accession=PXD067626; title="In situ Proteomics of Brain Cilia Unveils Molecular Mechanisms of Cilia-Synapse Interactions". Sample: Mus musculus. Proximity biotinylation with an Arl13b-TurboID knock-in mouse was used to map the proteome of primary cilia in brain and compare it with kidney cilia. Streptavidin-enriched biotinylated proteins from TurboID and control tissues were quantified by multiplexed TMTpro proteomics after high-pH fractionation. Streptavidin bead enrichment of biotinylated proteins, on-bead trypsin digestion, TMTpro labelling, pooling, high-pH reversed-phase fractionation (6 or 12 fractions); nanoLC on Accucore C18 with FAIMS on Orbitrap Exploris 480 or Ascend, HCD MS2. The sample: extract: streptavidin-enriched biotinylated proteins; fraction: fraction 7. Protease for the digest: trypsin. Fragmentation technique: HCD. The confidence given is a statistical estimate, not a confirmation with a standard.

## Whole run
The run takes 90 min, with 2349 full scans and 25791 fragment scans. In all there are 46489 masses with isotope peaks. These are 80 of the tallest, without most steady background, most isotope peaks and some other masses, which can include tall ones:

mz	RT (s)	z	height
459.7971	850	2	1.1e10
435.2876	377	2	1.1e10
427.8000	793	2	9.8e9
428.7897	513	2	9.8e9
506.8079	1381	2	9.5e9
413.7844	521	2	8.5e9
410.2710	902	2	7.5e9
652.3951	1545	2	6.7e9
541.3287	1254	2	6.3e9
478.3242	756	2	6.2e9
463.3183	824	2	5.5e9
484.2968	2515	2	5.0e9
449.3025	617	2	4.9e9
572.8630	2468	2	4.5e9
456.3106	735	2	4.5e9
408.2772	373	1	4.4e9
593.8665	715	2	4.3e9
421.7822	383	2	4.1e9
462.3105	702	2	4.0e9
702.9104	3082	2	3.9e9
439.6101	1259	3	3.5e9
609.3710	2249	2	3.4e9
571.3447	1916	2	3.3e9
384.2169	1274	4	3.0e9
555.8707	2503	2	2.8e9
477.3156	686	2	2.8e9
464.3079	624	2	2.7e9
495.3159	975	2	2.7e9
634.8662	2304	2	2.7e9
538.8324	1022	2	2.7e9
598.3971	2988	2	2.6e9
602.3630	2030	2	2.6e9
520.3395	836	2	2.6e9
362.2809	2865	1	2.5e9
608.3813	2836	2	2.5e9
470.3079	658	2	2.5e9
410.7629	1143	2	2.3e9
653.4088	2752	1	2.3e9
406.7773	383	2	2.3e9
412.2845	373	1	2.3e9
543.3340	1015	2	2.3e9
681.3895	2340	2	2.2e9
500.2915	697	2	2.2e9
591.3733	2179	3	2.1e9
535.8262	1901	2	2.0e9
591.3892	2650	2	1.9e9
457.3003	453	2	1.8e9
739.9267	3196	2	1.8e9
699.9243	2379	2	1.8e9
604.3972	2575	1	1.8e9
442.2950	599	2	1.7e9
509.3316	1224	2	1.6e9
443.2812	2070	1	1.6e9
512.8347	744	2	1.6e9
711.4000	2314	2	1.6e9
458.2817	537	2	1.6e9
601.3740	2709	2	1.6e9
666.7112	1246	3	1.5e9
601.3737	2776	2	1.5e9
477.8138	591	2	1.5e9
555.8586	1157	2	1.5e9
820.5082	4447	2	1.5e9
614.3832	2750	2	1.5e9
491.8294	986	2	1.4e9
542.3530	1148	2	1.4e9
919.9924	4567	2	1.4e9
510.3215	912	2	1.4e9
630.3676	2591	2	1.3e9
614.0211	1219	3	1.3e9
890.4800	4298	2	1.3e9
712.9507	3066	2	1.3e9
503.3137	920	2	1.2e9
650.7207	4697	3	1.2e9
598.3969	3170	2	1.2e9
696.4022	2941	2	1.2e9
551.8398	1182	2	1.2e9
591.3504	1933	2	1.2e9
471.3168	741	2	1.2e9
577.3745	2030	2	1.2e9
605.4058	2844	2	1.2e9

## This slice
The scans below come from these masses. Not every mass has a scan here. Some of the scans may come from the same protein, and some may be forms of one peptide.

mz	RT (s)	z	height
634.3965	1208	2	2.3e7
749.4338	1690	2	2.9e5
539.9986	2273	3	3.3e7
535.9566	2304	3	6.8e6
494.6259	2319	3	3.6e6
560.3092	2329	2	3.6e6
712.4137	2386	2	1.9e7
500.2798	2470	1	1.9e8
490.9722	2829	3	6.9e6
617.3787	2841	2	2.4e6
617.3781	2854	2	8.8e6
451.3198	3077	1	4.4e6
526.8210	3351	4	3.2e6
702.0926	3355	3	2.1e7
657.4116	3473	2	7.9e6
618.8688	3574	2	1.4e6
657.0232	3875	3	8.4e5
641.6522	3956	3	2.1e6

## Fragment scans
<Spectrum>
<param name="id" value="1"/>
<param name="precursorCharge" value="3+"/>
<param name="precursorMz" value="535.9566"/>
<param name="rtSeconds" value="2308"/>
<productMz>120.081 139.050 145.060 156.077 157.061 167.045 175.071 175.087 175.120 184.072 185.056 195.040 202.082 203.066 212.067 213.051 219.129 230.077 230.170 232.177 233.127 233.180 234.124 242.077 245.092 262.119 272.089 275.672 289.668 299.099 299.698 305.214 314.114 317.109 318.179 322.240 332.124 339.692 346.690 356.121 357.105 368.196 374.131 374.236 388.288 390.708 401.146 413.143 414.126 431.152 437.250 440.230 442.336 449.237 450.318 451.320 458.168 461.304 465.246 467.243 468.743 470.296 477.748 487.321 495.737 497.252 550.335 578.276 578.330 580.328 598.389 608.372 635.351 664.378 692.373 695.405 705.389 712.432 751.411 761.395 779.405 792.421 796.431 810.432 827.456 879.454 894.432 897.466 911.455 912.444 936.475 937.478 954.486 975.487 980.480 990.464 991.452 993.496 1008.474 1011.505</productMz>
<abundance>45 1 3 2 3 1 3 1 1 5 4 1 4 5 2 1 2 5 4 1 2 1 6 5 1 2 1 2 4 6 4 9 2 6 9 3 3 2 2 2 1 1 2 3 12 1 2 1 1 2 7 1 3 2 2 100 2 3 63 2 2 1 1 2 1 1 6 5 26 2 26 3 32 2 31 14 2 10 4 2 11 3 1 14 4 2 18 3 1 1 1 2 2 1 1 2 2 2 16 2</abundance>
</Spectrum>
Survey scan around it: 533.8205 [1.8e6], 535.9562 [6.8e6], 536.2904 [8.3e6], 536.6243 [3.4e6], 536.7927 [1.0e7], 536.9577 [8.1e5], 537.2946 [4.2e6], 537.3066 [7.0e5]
Possible peptides:
#1 (tmtpro)-C(cam)LGGSDNFK(tmtpro) (high)
Protein: Prostaglandin E synthase 3 (Ptges3, Q9R0Q7)
Peak assignments: {"imm. F": 120.081, "internal GS": 145.060, "internal SD-CO": 175.071, "internal GGS-H2O": 184.072, "internal SD-H2O": 185.056, "internal GGS": 202.082, "internal SD": 203.066, "internal DN": 230.077, "internal NF-CO": 234.124, "internal NF": 262.119, "internal SDN-H2O": 299.099, "y2^2": 299.698, "intact tag": 305.214, "internal SDN": 317.109, "internal GSDN": 374.131, "a1": 437.250, "y5-NH3^2": 449.237, "y1": 451.320, "b1": 465.246, "y6-NH3^2": 477.748, "a2": 550.335, "b2": 578.330, "y2": 598.389, "b3": 635.351, "a4": 664.378, "b4": 692.373, "y3-NH3": 695.405, "y3": 712.432, "a5": 751.411, "b5-H2O": 761.395, "b5": 779.405, "y4-NH3": 810.432, "y4": 827.456, "b6": 894.432, "y5-NH3": 897.466, "y6-NH3": 954.486, "a7": 980.480, "b7-H2O": 990.464, "b7-NH3": 991.452, "b7": 1008.474, "y7-NH3": 1011.505}

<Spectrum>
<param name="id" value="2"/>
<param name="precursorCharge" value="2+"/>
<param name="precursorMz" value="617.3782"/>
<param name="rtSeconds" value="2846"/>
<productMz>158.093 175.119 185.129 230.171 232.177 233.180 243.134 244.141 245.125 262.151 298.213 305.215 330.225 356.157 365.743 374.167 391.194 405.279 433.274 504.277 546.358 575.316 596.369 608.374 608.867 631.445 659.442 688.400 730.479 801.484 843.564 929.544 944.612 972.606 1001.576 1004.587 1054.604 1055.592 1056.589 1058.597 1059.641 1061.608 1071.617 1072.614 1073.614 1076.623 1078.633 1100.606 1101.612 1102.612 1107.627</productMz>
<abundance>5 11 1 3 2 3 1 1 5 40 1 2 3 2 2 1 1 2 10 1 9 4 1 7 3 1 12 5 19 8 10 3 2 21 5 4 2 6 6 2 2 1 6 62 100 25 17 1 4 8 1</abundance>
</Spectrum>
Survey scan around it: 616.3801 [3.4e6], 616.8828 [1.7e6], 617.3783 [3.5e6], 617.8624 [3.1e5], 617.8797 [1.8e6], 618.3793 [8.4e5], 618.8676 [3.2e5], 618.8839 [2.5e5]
Possible peptides:
#1 (tmtpro)-QLLALESR (high)
Protein: Isoform 2 of Serine/threonine-protein kinase TAO2 (Taok2, Q6ZQ29-2) (or a close relative)
Peak assignments: {"y1-NH3": 158.093, "y1": 175.119, "y2-H2O": 244.141, "y2-NH3": 245.125, "y2": 262.151, "internal LLA": 298.213, "intact tag": 305.215, "y3-NH3": 374.167, "y3": 391.194, "a1": 405.279, "b1": 433.274, "y4": 504.277, "b2": 546.358, "y5": 575.316, "precursor-H2O^2": 608.374, "precursor-NH3^2": 608.867, "a3": 631.445, "b3": 659.442, "y6": 688.400, "b4": 730.479, "y7": 801.484, "b5": 843.564, "a6": 944.612, "b6": 972.606, "b7": 1059.641}

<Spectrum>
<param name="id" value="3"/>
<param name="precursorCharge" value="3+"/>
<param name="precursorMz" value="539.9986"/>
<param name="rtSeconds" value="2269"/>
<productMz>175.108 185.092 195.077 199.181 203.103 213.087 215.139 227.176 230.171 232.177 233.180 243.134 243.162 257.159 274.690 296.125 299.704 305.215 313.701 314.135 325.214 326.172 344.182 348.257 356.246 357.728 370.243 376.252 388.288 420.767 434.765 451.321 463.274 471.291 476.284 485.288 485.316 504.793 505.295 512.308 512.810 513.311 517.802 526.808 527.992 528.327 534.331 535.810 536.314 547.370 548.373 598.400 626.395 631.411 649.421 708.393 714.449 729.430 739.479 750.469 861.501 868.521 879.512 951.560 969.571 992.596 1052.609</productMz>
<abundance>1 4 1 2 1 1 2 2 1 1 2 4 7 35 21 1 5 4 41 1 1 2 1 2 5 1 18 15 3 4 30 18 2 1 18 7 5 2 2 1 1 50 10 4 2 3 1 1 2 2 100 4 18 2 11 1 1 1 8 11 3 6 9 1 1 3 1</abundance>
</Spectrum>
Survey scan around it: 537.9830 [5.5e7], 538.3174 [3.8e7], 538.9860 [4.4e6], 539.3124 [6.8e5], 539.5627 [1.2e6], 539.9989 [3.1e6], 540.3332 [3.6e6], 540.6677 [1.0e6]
Possible peptides:
#1 (tmtpro)-AHLLETTPK(tmtpro) (high)
Protein: Isoform 2 of Serine/threonine-protein kinase TAO2 (Taok2, Q6ZQ29-2) (or a close relative)
Peak assignments: {"internal TT-CO": 175.108, "internal TT-H2O": 185.092, "internal LL-CO": 199.181, "internal TT": 203.103, "internal LE-CO": 215.139, "internal LL": 227.176, "internal LE": 243.134, "b2^2": 257.159, "y2^2": 274.690, "intact tag": 305.215, "b3^2": 313.701, "y3^2": 325.214, "internal LET-H2O": 326.172, "internal LET": 344.182, "a1": 348.257, "b4^2": 370.243, "b1": 376.252, "b5^2": 434.765, "y1": 451.321, "b6-H2O^2": 476.284, "b6^2": 485.288, "a2": 485.316, "b2": 513.311, "b7-H2O^2": 526.808, "b7^2": 535.810, "y2": 548.373, "a3": 598.400, "b3": 626.395, "y3-H2O": 631.411, "y3": 649.421, "b4": 739.479, "y4": 750.469, "y5-H2O": 861.501, "b5": 868.521, "y5": 879.512, "b6-H2O": 951.560, "b6": 969.571, "y6": 992.596, "b7-H2O": 1052.609}

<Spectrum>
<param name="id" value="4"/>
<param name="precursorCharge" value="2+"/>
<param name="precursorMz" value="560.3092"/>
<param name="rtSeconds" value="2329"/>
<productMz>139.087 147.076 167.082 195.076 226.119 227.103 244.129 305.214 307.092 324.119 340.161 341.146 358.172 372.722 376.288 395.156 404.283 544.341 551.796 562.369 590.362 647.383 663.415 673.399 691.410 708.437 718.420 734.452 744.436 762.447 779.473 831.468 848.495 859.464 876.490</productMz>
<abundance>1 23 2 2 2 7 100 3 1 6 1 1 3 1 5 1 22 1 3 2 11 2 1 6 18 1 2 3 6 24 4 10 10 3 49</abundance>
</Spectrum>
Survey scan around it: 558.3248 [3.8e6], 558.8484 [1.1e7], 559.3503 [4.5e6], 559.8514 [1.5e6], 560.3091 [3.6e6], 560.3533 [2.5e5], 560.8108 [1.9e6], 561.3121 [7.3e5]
Possible peptides:
#1 (tmtpro)-VWTANPQ (high)
Protein: Importin-9 (Ipo9, Q91YE6)
Peak assignments: {"y1": 147.076, "y2-H2O": 226.119, "y2-NH3": 227.103, "y2": 244.129, "intact tag": 305.214, "y3-H2O": 340.161, "y3-NH3": 341.146, "y3": 358.172, "a1": 376.288, "b1": 404.283, "precursor-NH3^2": 551.796, "a2": 562.369, "b2": 590.362, "a3": 663.415, "b3-H2O": 673.399, "b3": 691.410, "a4": 734.452, "b4-H2O": 744.436, "b4": 762.447, "a5": 848.495, "b5-NH3": 859.464, "b5": 876.490}

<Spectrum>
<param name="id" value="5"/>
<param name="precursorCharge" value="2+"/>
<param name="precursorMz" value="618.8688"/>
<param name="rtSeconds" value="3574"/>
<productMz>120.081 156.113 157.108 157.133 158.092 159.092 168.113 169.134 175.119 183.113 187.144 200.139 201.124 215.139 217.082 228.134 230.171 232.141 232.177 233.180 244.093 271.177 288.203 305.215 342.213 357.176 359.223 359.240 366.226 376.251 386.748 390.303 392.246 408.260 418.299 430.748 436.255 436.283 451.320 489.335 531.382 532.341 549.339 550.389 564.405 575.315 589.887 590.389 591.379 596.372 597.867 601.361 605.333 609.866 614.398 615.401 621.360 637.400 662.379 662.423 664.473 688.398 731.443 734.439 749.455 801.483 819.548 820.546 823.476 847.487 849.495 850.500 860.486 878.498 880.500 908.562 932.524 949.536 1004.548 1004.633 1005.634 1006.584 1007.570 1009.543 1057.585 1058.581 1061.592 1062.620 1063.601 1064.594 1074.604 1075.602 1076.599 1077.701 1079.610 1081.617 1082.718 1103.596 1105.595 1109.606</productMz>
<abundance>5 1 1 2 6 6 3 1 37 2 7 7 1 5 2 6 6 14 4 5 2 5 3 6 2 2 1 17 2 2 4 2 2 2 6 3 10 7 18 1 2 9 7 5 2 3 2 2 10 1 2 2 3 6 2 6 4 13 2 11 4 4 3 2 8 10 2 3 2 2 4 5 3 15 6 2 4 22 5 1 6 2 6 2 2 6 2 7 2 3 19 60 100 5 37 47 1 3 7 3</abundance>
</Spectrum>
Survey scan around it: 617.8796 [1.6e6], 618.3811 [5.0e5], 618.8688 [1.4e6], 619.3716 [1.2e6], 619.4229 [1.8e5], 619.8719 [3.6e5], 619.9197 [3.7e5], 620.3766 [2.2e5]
Possible peptides:
#1 (tmtpro)-MILSEAIR (high)
Protein: Phosphoribosyl pyrophosphate synthase-associated protein 2 (Prpsap2, Q8R574)
Peak assignments: {"y1-H2O": 157.108, "y1-NH3": 158.092, "y1": 175.119, "y2-NH3": 271.177, "y2": 288.203, "intact tag": 305.215, "y3-NH3": 342.213, "y3": 359.240, "a1": 408.260, "b1": 436.255, "b2": 549.339, "y5": 575.315, "precursor-H2O^2": 609.866, "b3": 662.423, "y6": 688.398, "b4-H2O": 731.443, "b4": 749.455, "y7": 801.483, "a5": 850.500, "b5-H2O": 860.486, "b5": 878.498, "b6": 949.536, "b7": 1062.620}

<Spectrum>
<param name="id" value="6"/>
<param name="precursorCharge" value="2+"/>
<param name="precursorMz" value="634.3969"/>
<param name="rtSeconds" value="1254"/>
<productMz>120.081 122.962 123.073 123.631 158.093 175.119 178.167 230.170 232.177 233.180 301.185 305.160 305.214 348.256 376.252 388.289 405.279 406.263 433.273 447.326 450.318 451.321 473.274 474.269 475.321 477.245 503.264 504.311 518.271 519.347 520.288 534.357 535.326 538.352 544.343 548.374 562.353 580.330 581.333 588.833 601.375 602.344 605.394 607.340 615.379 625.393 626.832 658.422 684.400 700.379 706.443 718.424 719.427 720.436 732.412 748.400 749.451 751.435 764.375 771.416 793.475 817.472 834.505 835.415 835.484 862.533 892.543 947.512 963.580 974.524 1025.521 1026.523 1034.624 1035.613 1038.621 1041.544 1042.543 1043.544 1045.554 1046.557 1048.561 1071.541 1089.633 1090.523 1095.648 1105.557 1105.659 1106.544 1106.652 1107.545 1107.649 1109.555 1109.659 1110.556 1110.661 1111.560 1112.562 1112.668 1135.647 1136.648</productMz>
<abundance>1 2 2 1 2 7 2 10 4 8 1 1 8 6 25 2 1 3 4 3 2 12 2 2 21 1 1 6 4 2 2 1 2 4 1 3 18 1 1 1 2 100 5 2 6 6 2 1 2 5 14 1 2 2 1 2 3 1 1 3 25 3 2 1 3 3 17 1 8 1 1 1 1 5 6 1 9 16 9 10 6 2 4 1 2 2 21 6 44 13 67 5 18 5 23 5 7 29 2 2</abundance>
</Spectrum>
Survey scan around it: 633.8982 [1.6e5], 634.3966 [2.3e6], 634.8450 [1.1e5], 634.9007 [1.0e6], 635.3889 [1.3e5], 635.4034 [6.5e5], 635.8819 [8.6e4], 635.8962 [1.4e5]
Possible peptides: unidentified

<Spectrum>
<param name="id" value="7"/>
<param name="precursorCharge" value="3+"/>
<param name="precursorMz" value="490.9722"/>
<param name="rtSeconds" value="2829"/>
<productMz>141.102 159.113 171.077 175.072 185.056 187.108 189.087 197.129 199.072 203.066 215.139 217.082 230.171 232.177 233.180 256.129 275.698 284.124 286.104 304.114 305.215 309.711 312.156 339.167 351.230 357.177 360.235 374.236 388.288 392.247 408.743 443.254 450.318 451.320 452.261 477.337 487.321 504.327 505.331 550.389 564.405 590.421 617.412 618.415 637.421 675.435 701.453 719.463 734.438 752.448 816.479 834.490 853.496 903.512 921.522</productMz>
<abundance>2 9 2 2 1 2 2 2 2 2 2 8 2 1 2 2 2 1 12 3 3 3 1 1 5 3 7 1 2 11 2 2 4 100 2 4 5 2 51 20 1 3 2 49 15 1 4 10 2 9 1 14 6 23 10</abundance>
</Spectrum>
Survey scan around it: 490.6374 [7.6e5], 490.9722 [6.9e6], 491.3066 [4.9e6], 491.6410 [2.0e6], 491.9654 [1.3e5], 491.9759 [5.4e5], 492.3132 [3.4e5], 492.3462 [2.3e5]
Possible peptides:
#1 (tmtpro)-SIITDSVK(tmtpro) (high)
Protein: Importin-9 (Ipo9, Q91YE6)
Peak assignments: {"internal SV-CO": 159.113, "internal DS-CO": 175.072, "internal DS-H2O": 185.056, "internal SV": 187.108, "internal TD-CO": 189.087, "internal IT-H2O": 197.129, "internal TD-H2O": 199.072, "internal DS": 203.066, "internal IT": 215.139, "internal TD": 217.082, "y2^2": 275.698, "internal TDS-H2O": 286.104, "internal TDS": 304.114, "intact tag": 305.215, "b1": 392.247, "y1": 451.320, "a2": 477.337, "b2-H2O": 487.321, "b2": 505.331, "y2": 550.389, "a3": 590.421, "b3": 618.415, "y3": 637.421, "b4-H2O": 701.453, "b4": 719.463, "y4-H2O": 734.438, "y4": 752.448, "b5-H2O": 816.479, "b5": 834.490, "y5": 853.496, "b6-H2O": 903.512, "b6": 921.522}

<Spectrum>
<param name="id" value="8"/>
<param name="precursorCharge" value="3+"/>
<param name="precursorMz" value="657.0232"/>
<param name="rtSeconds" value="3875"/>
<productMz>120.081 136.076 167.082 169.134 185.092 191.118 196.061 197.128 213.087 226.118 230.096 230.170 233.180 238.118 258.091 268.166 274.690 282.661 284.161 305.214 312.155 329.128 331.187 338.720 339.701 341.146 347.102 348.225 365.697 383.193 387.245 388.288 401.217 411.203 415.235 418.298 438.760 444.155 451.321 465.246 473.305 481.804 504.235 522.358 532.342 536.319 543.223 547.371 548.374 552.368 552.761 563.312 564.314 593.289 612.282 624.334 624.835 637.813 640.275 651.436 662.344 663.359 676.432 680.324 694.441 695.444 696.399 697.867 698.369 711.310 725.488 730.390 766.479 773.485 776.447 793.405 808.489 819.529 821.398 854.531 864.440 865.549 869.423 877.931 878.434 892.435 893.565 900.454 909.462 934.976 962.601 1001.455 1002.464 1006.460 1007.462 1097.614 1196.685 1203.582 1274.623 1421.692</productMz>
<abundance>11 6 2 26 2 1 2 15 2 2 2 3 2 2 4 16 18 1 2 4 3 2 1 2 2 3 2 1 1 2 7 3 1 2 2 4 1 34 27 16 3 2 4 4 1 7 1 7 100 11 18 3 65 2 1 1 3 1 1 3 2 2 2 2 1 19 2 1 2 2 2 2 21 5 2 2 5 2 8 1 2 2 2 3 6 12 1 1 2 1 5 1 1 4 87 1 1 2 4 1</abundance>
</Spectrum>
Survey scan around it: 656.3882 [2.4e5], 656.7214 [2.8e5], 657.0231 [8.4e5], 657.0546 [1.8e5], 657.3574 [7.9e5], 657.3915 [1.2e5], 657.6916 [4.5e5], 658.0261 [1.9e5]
Possible peptides:
#1 (tmtpro)-C(cam)VPC(cam)ADPVAFPK(tmtpro) (high)
Protein: Serotransferrin (Tf, Q921I1)
Peak assignments: {"imm. F": 120.081, "internal VP-CO": 169.134, "internal DP-CO": 185.092, "internal VP": 197.128, "internal DP": 213.087, "internal PC(cam)-CO": 230.096, "internal PC(cam)": 258.091, "internal PVA": 268.166, "y2^2": 274.690, "intact tag": 305.214, "internal DPV": 312.155, "internal PC(cam)A": 329.128, "internal C(cam)AD": 347.102, "y3^2": 348.225, "internal ADPV": 383.193, "internal PVAF": 415.235, "internal PC(cam)AD": 444.155, "y1": 451.321, "b1": 465.246, "y6^2": 481.804, "a2": 536.319, "y2": 548.374, "b2": 564.314, "internal PC(cam)ADPV": 640.275, "y3": 695.444, "y4": 766.479, "a4": 793.405, "b4": 821.398, "a5": 864.440, "y5": 865.549, "b5": 892.435, "y6": 962.601, "b6": 1007.462, "b8": 1203.582, "b9": 1274.623, "b10": 1421.692}

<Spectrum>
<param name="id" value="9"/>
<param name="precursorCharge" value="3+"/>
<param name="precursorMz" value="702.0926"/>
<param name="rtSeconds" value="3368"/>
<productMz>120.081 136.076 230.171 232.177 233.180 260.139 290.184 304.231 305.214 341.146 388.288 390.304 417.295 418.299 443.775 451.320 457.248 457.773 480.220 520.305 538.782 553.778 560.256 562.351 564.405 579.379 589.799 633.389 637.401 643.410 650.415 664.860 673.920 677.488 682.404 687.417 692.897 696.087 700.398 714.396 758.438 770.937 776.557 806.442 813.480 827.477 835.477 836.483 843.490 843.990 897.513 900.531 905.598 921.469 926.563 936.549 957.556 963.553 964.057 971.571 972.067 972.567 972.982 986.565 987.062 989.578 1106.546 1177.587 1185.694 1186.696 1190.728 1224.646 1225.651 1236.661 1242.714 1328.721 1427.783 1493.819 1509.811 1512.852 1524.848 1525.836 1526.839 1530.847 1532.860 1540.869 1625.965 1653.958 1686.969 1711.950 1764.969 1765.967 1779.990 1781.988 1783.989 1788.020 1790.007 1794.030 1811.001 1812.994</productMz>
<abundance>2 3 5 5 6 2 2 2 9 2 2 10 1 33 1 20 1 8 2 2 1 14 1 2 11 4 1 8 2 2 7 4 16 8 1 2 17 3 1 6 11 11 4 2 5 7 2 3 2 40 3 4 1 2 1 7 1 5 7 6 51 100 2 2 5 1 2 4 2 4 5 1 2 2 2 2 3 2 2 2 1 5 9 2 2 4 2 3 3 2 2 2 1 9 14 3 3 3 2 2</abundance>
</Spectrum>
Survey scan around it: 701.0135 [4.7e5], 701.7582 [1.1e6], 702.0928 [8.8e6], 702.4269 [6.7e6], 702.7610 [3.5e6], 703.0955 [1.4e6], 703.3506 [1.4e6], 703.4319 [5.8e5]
Possible peptides:
#1 (tmtpro)-IPQDRPTSEVLLK(tmtpro) (high)
Protein: Isoform 2 of Serine/threonine-protein kinase TAO2 (Taok2, Q6ZQ29-2) (or a close relative)
Peak assignments: {"intact tag": 305.214, "internal PQD": 341.146, "a1": 390.304, "b1": 418.299, "y1": 451.320, "b5^2": 457.773, "y2": 564.405, "b3": 643.410, "b9^2": 664.860, "y9^2": 673.920, "y3": 677.488, "precursor-H2O^3": 696.087, "b10^2": 714.396, "b4": 758.438, "b11^2": 770.937, "y4": 776.557, "b12^2": 827.477, "y12-NH3^2": 835.477, "y12^2": 843.990, "b5-NH3": 897.513, "y5": 905.598, "y8": 1190.728, "b9": 1328.721, "b10": 1427.783, "b11": 1540.869, "a12": 1625.965, "b12": 1653.958, "y12": 1686.969}

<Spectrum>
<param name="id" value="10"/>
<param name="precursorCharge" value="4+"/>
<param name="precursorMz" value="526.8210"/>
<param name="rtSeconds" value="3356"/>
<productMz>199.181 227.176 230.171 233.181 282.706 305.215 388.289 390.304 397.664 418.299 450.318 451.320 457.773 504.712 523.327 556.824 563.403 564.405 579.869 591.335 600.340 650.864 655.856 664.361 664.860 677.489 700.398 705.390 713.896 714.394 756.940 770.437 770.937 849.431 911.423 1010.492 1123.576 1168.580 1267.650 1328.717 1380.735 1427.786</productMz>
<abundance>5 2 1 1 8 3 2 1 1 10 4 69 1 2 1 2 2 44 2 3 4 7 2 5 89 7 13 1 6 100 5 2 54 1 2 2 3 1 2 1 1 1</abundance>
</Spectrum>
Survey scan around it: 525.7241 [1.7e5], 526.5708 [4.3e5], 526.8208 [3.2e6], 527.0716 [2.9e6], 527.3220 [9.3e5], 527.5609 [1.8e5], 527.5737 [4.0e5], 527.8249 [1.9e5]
Same neutral mass as scan 9, at another charge and at about the same time. The peaks in common include scan 9's b9, b9^2, b10, b10^2, b11^2, y1, y2 and y3.
Possible peptides:
#1 (tmtpro)-IPQDRPTSEVLLK(tmtpro) (high)
Protein: Isoform 2 of Serine/threonine-protein kinase TAO2 (Taok2, Q6ZQ29-2) (or a close relative)
Peak assignments: {"internal LL-CO": 199.181, "internal LL": 227.176, "y2^2": 282.706, "intact tag": 305.215, "a1": 390.304, "b1": 418.299, "y1": 451.320, "b5^2": 457.773, "b7^2": 556.824, "y2": 564.405, "b8-H2O^2": 591.335, "b8^2": 600.340, "b9-H2O^2": 655.856, "b9^2": 664.860, "y3": 677.489, "b10-H2O^2": 705.390, "b10^2": 714.394, "b11^2": 770.937, "b9": 1328.717, "b10": 1427.786}

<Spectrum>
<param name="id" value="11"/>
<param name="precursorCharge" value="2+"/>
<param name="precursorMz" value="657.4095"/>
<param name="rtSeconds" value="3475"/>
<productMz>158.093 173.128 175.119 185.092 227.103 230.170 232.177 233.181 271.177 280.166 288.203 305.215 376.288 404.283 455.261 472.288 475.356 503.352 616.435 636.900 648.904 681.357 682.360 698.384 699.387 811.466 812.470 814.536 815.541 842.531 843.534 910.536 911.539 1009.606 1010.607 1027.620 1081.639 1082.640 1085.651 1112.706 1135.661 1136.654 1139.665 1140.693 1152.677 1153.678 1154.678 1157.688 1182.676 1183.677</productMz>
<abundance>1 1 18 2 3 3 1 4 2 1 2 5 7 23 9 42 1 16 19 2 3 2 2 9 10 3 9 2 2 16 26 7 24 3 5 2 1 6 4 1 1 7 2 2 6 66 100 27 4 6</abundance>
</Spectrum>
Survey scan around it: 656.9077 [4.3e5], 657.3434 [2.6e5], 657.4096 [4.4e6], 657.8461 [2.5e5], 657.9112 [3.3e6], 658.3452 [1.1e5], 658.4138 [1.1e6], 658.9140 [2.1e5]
Possible peptides:
#1 (tmtpro)-VVLPEPSIR (high)
Protein: G protein-coupled receptor kinase 3 (Grk3, Q3UYH7)
Peak assignments: {"y1-NH3": 158.093, "y1": 175.119, "y2-NH3": 271.177, "y2": 288.203, "intact tag": 305.215, "a1": 376.288, "b1": 404.283, "y4-NH3": 455.261, "y4": 472.288, "a2": 475.356, "b2": 503.352, "b3": 616.435, "y6-NH3": 681.357, "y6": 698.384, "y7": 811.466, "a5": 814.536, "b5": 842.531, "y8": 910.536}

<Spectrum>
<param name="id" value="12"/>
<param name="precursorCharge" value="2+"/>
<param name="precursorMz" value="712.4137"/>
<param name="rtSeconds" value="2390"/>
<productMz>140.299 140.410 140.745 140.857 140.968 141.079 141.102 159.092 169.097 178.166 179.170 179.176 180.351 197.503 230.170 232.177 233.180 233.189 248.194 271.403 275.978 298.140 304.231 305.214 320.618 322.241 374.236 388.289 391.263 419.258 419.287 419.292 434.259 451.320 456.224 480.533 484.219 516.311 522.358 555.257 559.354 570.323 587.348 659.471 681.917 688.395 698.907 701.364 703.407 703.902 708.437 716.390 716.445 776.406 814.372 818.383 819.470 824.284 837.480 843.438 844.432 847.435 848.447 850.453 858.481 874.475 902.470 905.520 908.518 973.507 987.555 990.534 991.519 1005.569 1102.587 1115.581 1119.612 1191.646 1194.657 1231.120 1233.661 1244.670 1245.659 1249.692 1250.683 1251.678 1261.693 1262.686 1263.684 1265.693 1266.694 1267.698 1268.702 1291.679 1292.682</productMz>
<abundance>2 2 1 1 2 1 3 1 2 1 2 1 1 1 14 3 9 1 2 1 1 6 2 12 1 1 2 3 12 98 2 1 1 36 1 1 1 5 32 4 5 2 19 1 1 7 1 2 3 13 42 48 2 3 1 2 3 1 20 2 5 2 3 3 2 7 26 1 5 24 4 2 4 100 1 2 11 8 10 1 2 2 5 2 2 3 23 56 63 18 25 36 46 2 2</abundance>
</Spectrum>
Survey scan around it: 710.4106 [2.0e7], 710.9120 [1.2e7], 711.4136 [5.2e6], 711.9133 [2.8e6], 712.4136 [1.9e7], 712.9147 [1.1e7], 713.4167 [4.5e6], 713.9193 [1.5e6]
Possible peptides:
#1 (tmtpro)-NPAEWAK(tmtpro) (high)
Protein: Serotransferrin (Tf, Q921I1)
Peak assignments: {"internal PA-CO": 141.102, "imm. W": 159.092, "internal PA": 169.097, "internal PAE": 298.140, "intact tag": 305.214, "a1": 391.263, "b1": 419.258, "y1": 451.320, "internal PAEW": 484.219, "b2": 516.311, "y2": 522.358, "internal PAEWA": 555.257, "a3": 559.354, "b3-NH3": 570.323, "b3": 587.348, "a4": 688.395, "precursor-H2O^2": 703.407, "precursor-NH3^2": 703.902, "y3": 708.437, "b4": 716.390, "y4-H2O": 819.470, "y4": 837.480, "a5": 874.475, "b5": 902.470, "y5": 908.518, "b6": 973.507, "y6-H2O": 987.555, "y6": 1005.569}

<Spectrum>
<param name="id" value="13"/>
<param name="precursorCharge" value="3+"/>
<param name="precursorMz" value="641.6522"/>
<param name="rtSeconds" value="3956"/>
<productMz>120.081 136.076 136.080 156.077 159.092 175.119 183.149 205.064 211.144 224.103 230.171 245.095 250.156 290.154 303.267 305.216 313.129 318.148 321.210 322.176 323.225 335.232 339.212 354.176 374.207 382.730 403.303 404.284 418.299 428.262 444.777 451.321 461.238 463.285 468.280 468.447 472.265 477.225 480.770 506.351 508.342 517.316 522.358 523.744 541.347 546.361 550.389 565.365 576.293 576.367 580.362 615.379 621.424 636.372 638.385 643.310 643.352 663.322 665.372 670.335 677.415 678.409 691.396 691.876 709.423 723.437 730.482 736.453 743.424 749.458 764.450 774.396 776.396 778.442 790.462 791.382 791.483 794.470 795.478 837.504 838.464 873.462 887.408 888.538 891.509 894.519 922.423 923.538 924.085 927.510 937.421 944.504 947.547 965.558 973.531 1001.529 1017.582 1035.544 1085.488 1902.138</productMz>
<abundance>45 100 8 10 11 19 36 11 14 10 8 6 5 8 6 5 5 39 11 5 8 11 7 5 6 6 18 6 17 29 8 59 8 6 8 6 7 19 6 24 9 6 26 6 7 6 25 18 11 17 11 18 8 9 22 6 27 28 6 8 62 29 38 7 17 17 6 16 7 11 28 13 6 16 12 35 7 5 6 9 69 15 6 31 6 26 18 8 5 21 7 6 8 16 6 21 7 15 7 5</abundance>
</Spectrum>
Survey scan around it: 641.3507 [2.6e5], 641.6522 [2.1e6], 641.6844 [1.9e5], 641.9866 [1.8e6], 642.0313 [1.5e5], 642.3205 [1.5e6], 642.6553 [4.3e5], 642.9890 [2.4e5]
Possible peptides:
#1 (tmtpro)-YLGAEYMQSVGNMR (high)
Protein: Serotransferrin (Tf, Q921I1)
Peak assignments: {"imm. Y": 136.076, "y1": 175.119, "intact tag": 305.216, "b1": 468.280, "y4": 477.225, "y5": 576.293, "b3": 638.385, "y6": 663.322, "b4": 709.423, "y7": 791.382, "b5": 838.464, "y8": 922.423, "a6": 973.531, "b6": 1001.529, "y9": 1085.488}

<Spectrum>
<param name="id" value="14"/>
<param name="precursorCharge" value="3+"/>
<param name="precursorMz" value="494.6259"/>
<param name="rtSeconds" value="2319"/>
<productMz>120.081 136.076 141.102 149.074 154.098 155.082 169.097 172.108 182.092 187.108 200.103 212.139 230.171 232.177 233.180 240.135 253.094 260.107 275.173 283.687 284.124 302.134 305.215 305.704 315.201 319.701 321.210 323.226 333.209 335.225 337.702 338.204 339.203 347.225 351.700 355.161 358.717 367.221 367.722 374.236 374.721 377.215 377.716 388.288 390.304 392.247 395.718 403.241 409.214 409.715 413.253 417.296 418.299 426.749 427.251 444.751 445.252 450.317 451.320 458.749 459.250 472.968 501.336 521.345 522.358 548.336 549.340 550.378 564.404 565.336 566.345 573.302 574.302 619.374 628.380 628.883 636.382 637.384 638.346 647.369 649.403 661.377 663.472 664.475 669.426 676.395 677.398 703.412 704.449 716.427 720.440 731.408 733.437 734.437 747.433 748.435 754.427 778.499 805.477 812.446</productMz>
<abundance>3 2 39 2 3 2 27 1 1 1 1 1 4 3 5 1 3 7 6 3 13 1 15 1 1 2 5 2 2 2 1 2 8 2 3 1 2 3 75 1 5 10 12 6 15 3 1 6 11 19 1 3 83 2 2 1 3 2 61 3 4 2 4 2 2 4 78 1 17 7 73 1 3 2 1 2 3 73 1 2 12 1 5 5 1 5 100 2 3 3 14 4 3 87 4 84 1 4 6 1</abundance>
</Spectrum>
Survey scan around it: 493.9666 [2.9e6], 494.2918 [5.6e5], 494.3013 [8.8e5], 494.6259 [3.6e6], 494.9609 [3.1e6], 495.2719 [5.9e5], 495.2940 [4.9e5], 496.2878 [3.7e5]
Possible peptides:
#1 (tmtpro)-IMQAPADK(tmtpro) (high)
Protein: Importin-9 (Ipo9, Q91YE6)
Peak assignments: {"internal AP-CO": 141.102, "internal AP": 169.097, "internal QA-CO": 172.108, "internal QA": 200.103, "internal APA": 240.135, "internal MQ": 260.107, "internal PAD": 284.124, "intact tag": 305.215, "internal APAD": 355.161, "y4-H2O^2": 358.717, "y4^2": 367.722, "a1": 390.304, "y5^2": 403.241, "b1": 418.299, "y1": 451.320, "a2": 521.345, "y2-H2O": 548.336, "b2": 549.340, "y2": 566.345, "y3-H2O": 619.374, "y3": 637.384, "a3": 649.403, "b3": 677.398, "y4-H2O": 716.427, "a4": 720.440, "b4-NH3": 731.408, "y4": 734.437, "b4": 748.435, "y5": 805.477}

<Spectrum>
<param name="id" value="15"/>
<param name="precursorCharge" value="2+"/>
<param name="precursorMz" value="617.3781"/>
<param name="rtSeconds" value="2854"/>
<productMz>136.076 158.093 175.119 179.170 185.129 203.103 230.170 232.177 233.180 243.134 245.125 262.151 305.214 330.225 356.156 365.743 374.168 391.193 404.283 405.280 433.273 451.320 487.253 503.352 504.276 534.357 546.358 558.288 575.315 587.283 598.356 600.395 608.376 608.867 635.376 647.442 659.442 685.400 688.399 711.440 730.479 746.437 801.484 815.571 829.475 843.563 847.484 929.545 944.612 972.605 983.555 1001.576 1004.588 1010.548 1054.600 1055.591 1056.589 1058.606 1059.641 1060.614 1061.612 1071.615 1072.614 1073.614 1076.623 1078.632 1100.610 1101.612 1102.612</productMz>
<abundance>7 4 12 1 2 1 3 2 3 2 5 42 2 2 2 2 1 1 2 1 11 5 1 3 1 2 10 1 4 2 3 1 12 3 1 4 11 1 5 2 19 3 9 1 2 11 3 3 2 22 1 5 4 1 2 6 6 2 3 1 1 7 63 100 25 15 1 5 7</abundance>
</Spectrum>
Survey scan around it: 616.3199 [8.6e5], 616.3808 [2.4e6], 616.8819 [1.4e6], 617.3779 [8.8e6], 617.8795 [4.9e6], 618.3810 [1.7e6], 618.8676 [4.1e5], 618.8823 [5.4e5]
Same precursor as scan 2 and at about the same time. Shared peaks include that scan's b7, y1, y2, y3, y4, y5, y6 and y7.
Possible peptides:
#1 (tmtpro)-QLLALESR (high)
Protein: Isoform 2 of Serine/threonine-protein kinase TAO2 (Taok2, Q6ZQ29-2) (or a close relative)
Peak assignments: {"y1-NH3": 158.093, "y1": 175.119, "y2-NH3": 245.125, "y2": 262.151, "intact tag": 305.214, "y3-NH3": 374.168, "y3": 391.193, "a1": 405.280, "b1": 433.273, "y4-NH3": 487.253, "y4": 504.276, "b2": 546.358, "y5-NH3": 558.288, "y5": 575.315, "precursor-H2O^2": 608.376, "precursor-NH3^2": 608.867, "b3": 659.442, "y6": 688.399, "b4": 730.479, "y7": 801.484, "a5": 815.571, "b5": 843.563, "a6": 944.612, "b6": 972.605, "b7": 1059.641}

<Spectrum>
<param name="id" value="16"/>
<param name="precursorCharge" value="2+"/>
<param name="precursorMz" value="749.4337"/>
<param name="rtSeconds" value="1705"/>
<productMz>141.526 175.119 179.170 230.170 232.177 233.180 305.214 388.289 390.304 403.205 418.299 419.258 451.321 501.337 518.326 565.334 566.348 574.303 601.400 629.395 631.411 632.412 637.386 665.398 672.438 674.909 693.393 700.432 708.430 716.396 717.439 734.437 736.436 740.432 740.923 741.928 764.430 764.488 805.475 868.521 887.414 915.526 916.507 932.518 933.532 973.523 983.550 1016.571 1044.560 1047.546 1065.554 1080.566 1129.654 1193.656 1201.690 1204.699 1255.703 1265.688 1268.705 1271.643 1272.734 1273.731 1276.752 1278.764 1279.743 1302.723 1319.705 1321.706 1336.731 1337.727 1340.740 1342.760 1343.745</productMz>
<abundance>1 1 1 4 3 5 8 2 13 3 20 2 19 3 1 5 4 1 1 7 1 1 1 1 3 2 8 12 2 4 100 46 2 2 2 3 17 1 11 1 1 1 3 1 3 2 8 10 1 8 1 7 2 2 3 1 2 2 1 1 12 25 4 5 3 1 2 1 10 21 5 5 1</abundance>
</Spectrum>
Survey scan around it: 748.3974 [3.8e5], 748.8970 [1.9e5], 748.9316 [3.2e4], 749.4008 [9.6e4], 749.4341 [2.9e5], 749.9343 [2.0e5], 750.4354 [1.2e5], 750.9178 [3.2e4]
Against scan 14, this peptide measures about 16.00 Da heavier. Shared peaks include scan 14's b1, y1, y2, y3, y4 and y5. Shifted by that mass: that scan's b2 to 565.334, b3 to 693.393, b4 to 764.430.
Possible peptides:
#1 (tmtpro)-IM(ox)QAPADK(tmtpro) (high)
Protein: Importin-9 (Ipo9, Q91YE6)
Peak assignments: {"intact tag": 305.214, "a1": 390.304, "b1": 418.299, "y1": 451.321, "b2-CH4SO": 501.337, "b2": 565.334, "y2": 566.348, "b3-CH4SO": 629.395, "y3": 637.386, "a3": 665.398, "b3": 693.393, "b4-CH4SO": 700.432, "precursor-CH4SO^2": 717.439, "y4": 734.437, "a4": 736.436, "precursor-H2O^2": 740.432, "precursor-NH3^2": 740.923, "b4": 764.430, "y5": 805.475, "b6-CH4SO": 868.521, "y6-H2O": 915.526, "y6-NH3": 916.507, "b6": 932.518, "y6": 933.532, "b7-CH4SO": 983.550, "y7-CH4SO": 1016.571, "b7": 1047.546, "y7": 1080.566}

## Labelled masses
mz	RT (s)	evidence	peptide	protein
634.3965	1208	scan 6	unlabelled	-
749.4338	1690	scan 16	(tmtpro)-IM(ox)QAPADK(tmtpro)	Ipo9
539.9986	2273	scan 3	(tmtpro)-AHLLETTPK(tmtpro)	Taok2 (or a close relative)
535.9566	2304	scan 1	(tmtpro)-C(cam)LGGSDNFK(tmtpro)	Ptges3
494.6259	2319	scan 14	(tmtpro)-IMQAPADK(tmtpro)	Ipo9
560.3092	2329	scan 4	(tmtpro)-VWTANPQ	Ipo9
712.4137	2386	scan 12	(tmtpro)-NPAEWAK(tmtpro)	Tf
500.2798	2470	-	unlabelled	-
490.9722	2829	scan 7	(tmtpro)-SIITDSVK(tmtpro)	Ipo9
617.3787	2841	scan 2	(tmtpro)-QLLALESR	Taok2 (or a close relative)
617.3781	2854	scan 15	(tmtpro)-QLLALESR	Taok2 (or a close relative)
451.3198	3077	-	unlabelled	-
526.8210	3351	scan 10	(tmtpro)-IPQDRPTSEVLLK(tmtpro)	Taok2 (or a close relative)
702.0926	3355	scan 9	(tmtpro)-IPQDRPTSEVLLK(tmtpro)	Taok2 (or a close relative)
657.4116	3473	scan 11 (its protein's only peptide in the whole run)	(tmtpro)-VVLPEPSIR	Grk3 (rests on one peptide)
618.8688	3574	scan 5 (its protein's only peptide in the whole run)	(tmtpro)-MILSEAIR	Prpsap2 (rests on one peptide)
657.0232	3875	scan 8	(tmtpro)-C(cam)VPC(cam)ADPVAFPK(tmtpro)	Tf
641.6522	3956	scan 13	(tmtpro)-YLGAEYMQSVGNMR	Tf

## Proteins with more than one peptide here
- Scans 2, 3, 9, 10 and 15: 3 peptides of Isoform 2 of Serine/threonine-protein kinase TAO2 (Taok2, Q6ZQ29-2). These scans cover residues 265-277, 512-519 and 777-785 of its 1055 residues. Each could also come from a close relative.
- Scans 4, 7, 14 and 16: 3 peptides of Importin-9 (Ipo9, Q91YE6). These scans cover residues 377-383, 459-466 and 654-661 of its 1041 residues.
- Scans 8, 12 and 13: 3 peptides of Serotransferrin (Tf, Q921I1). These scans cover residues 177-188, 566-572 and 668-681 of its 697 residues.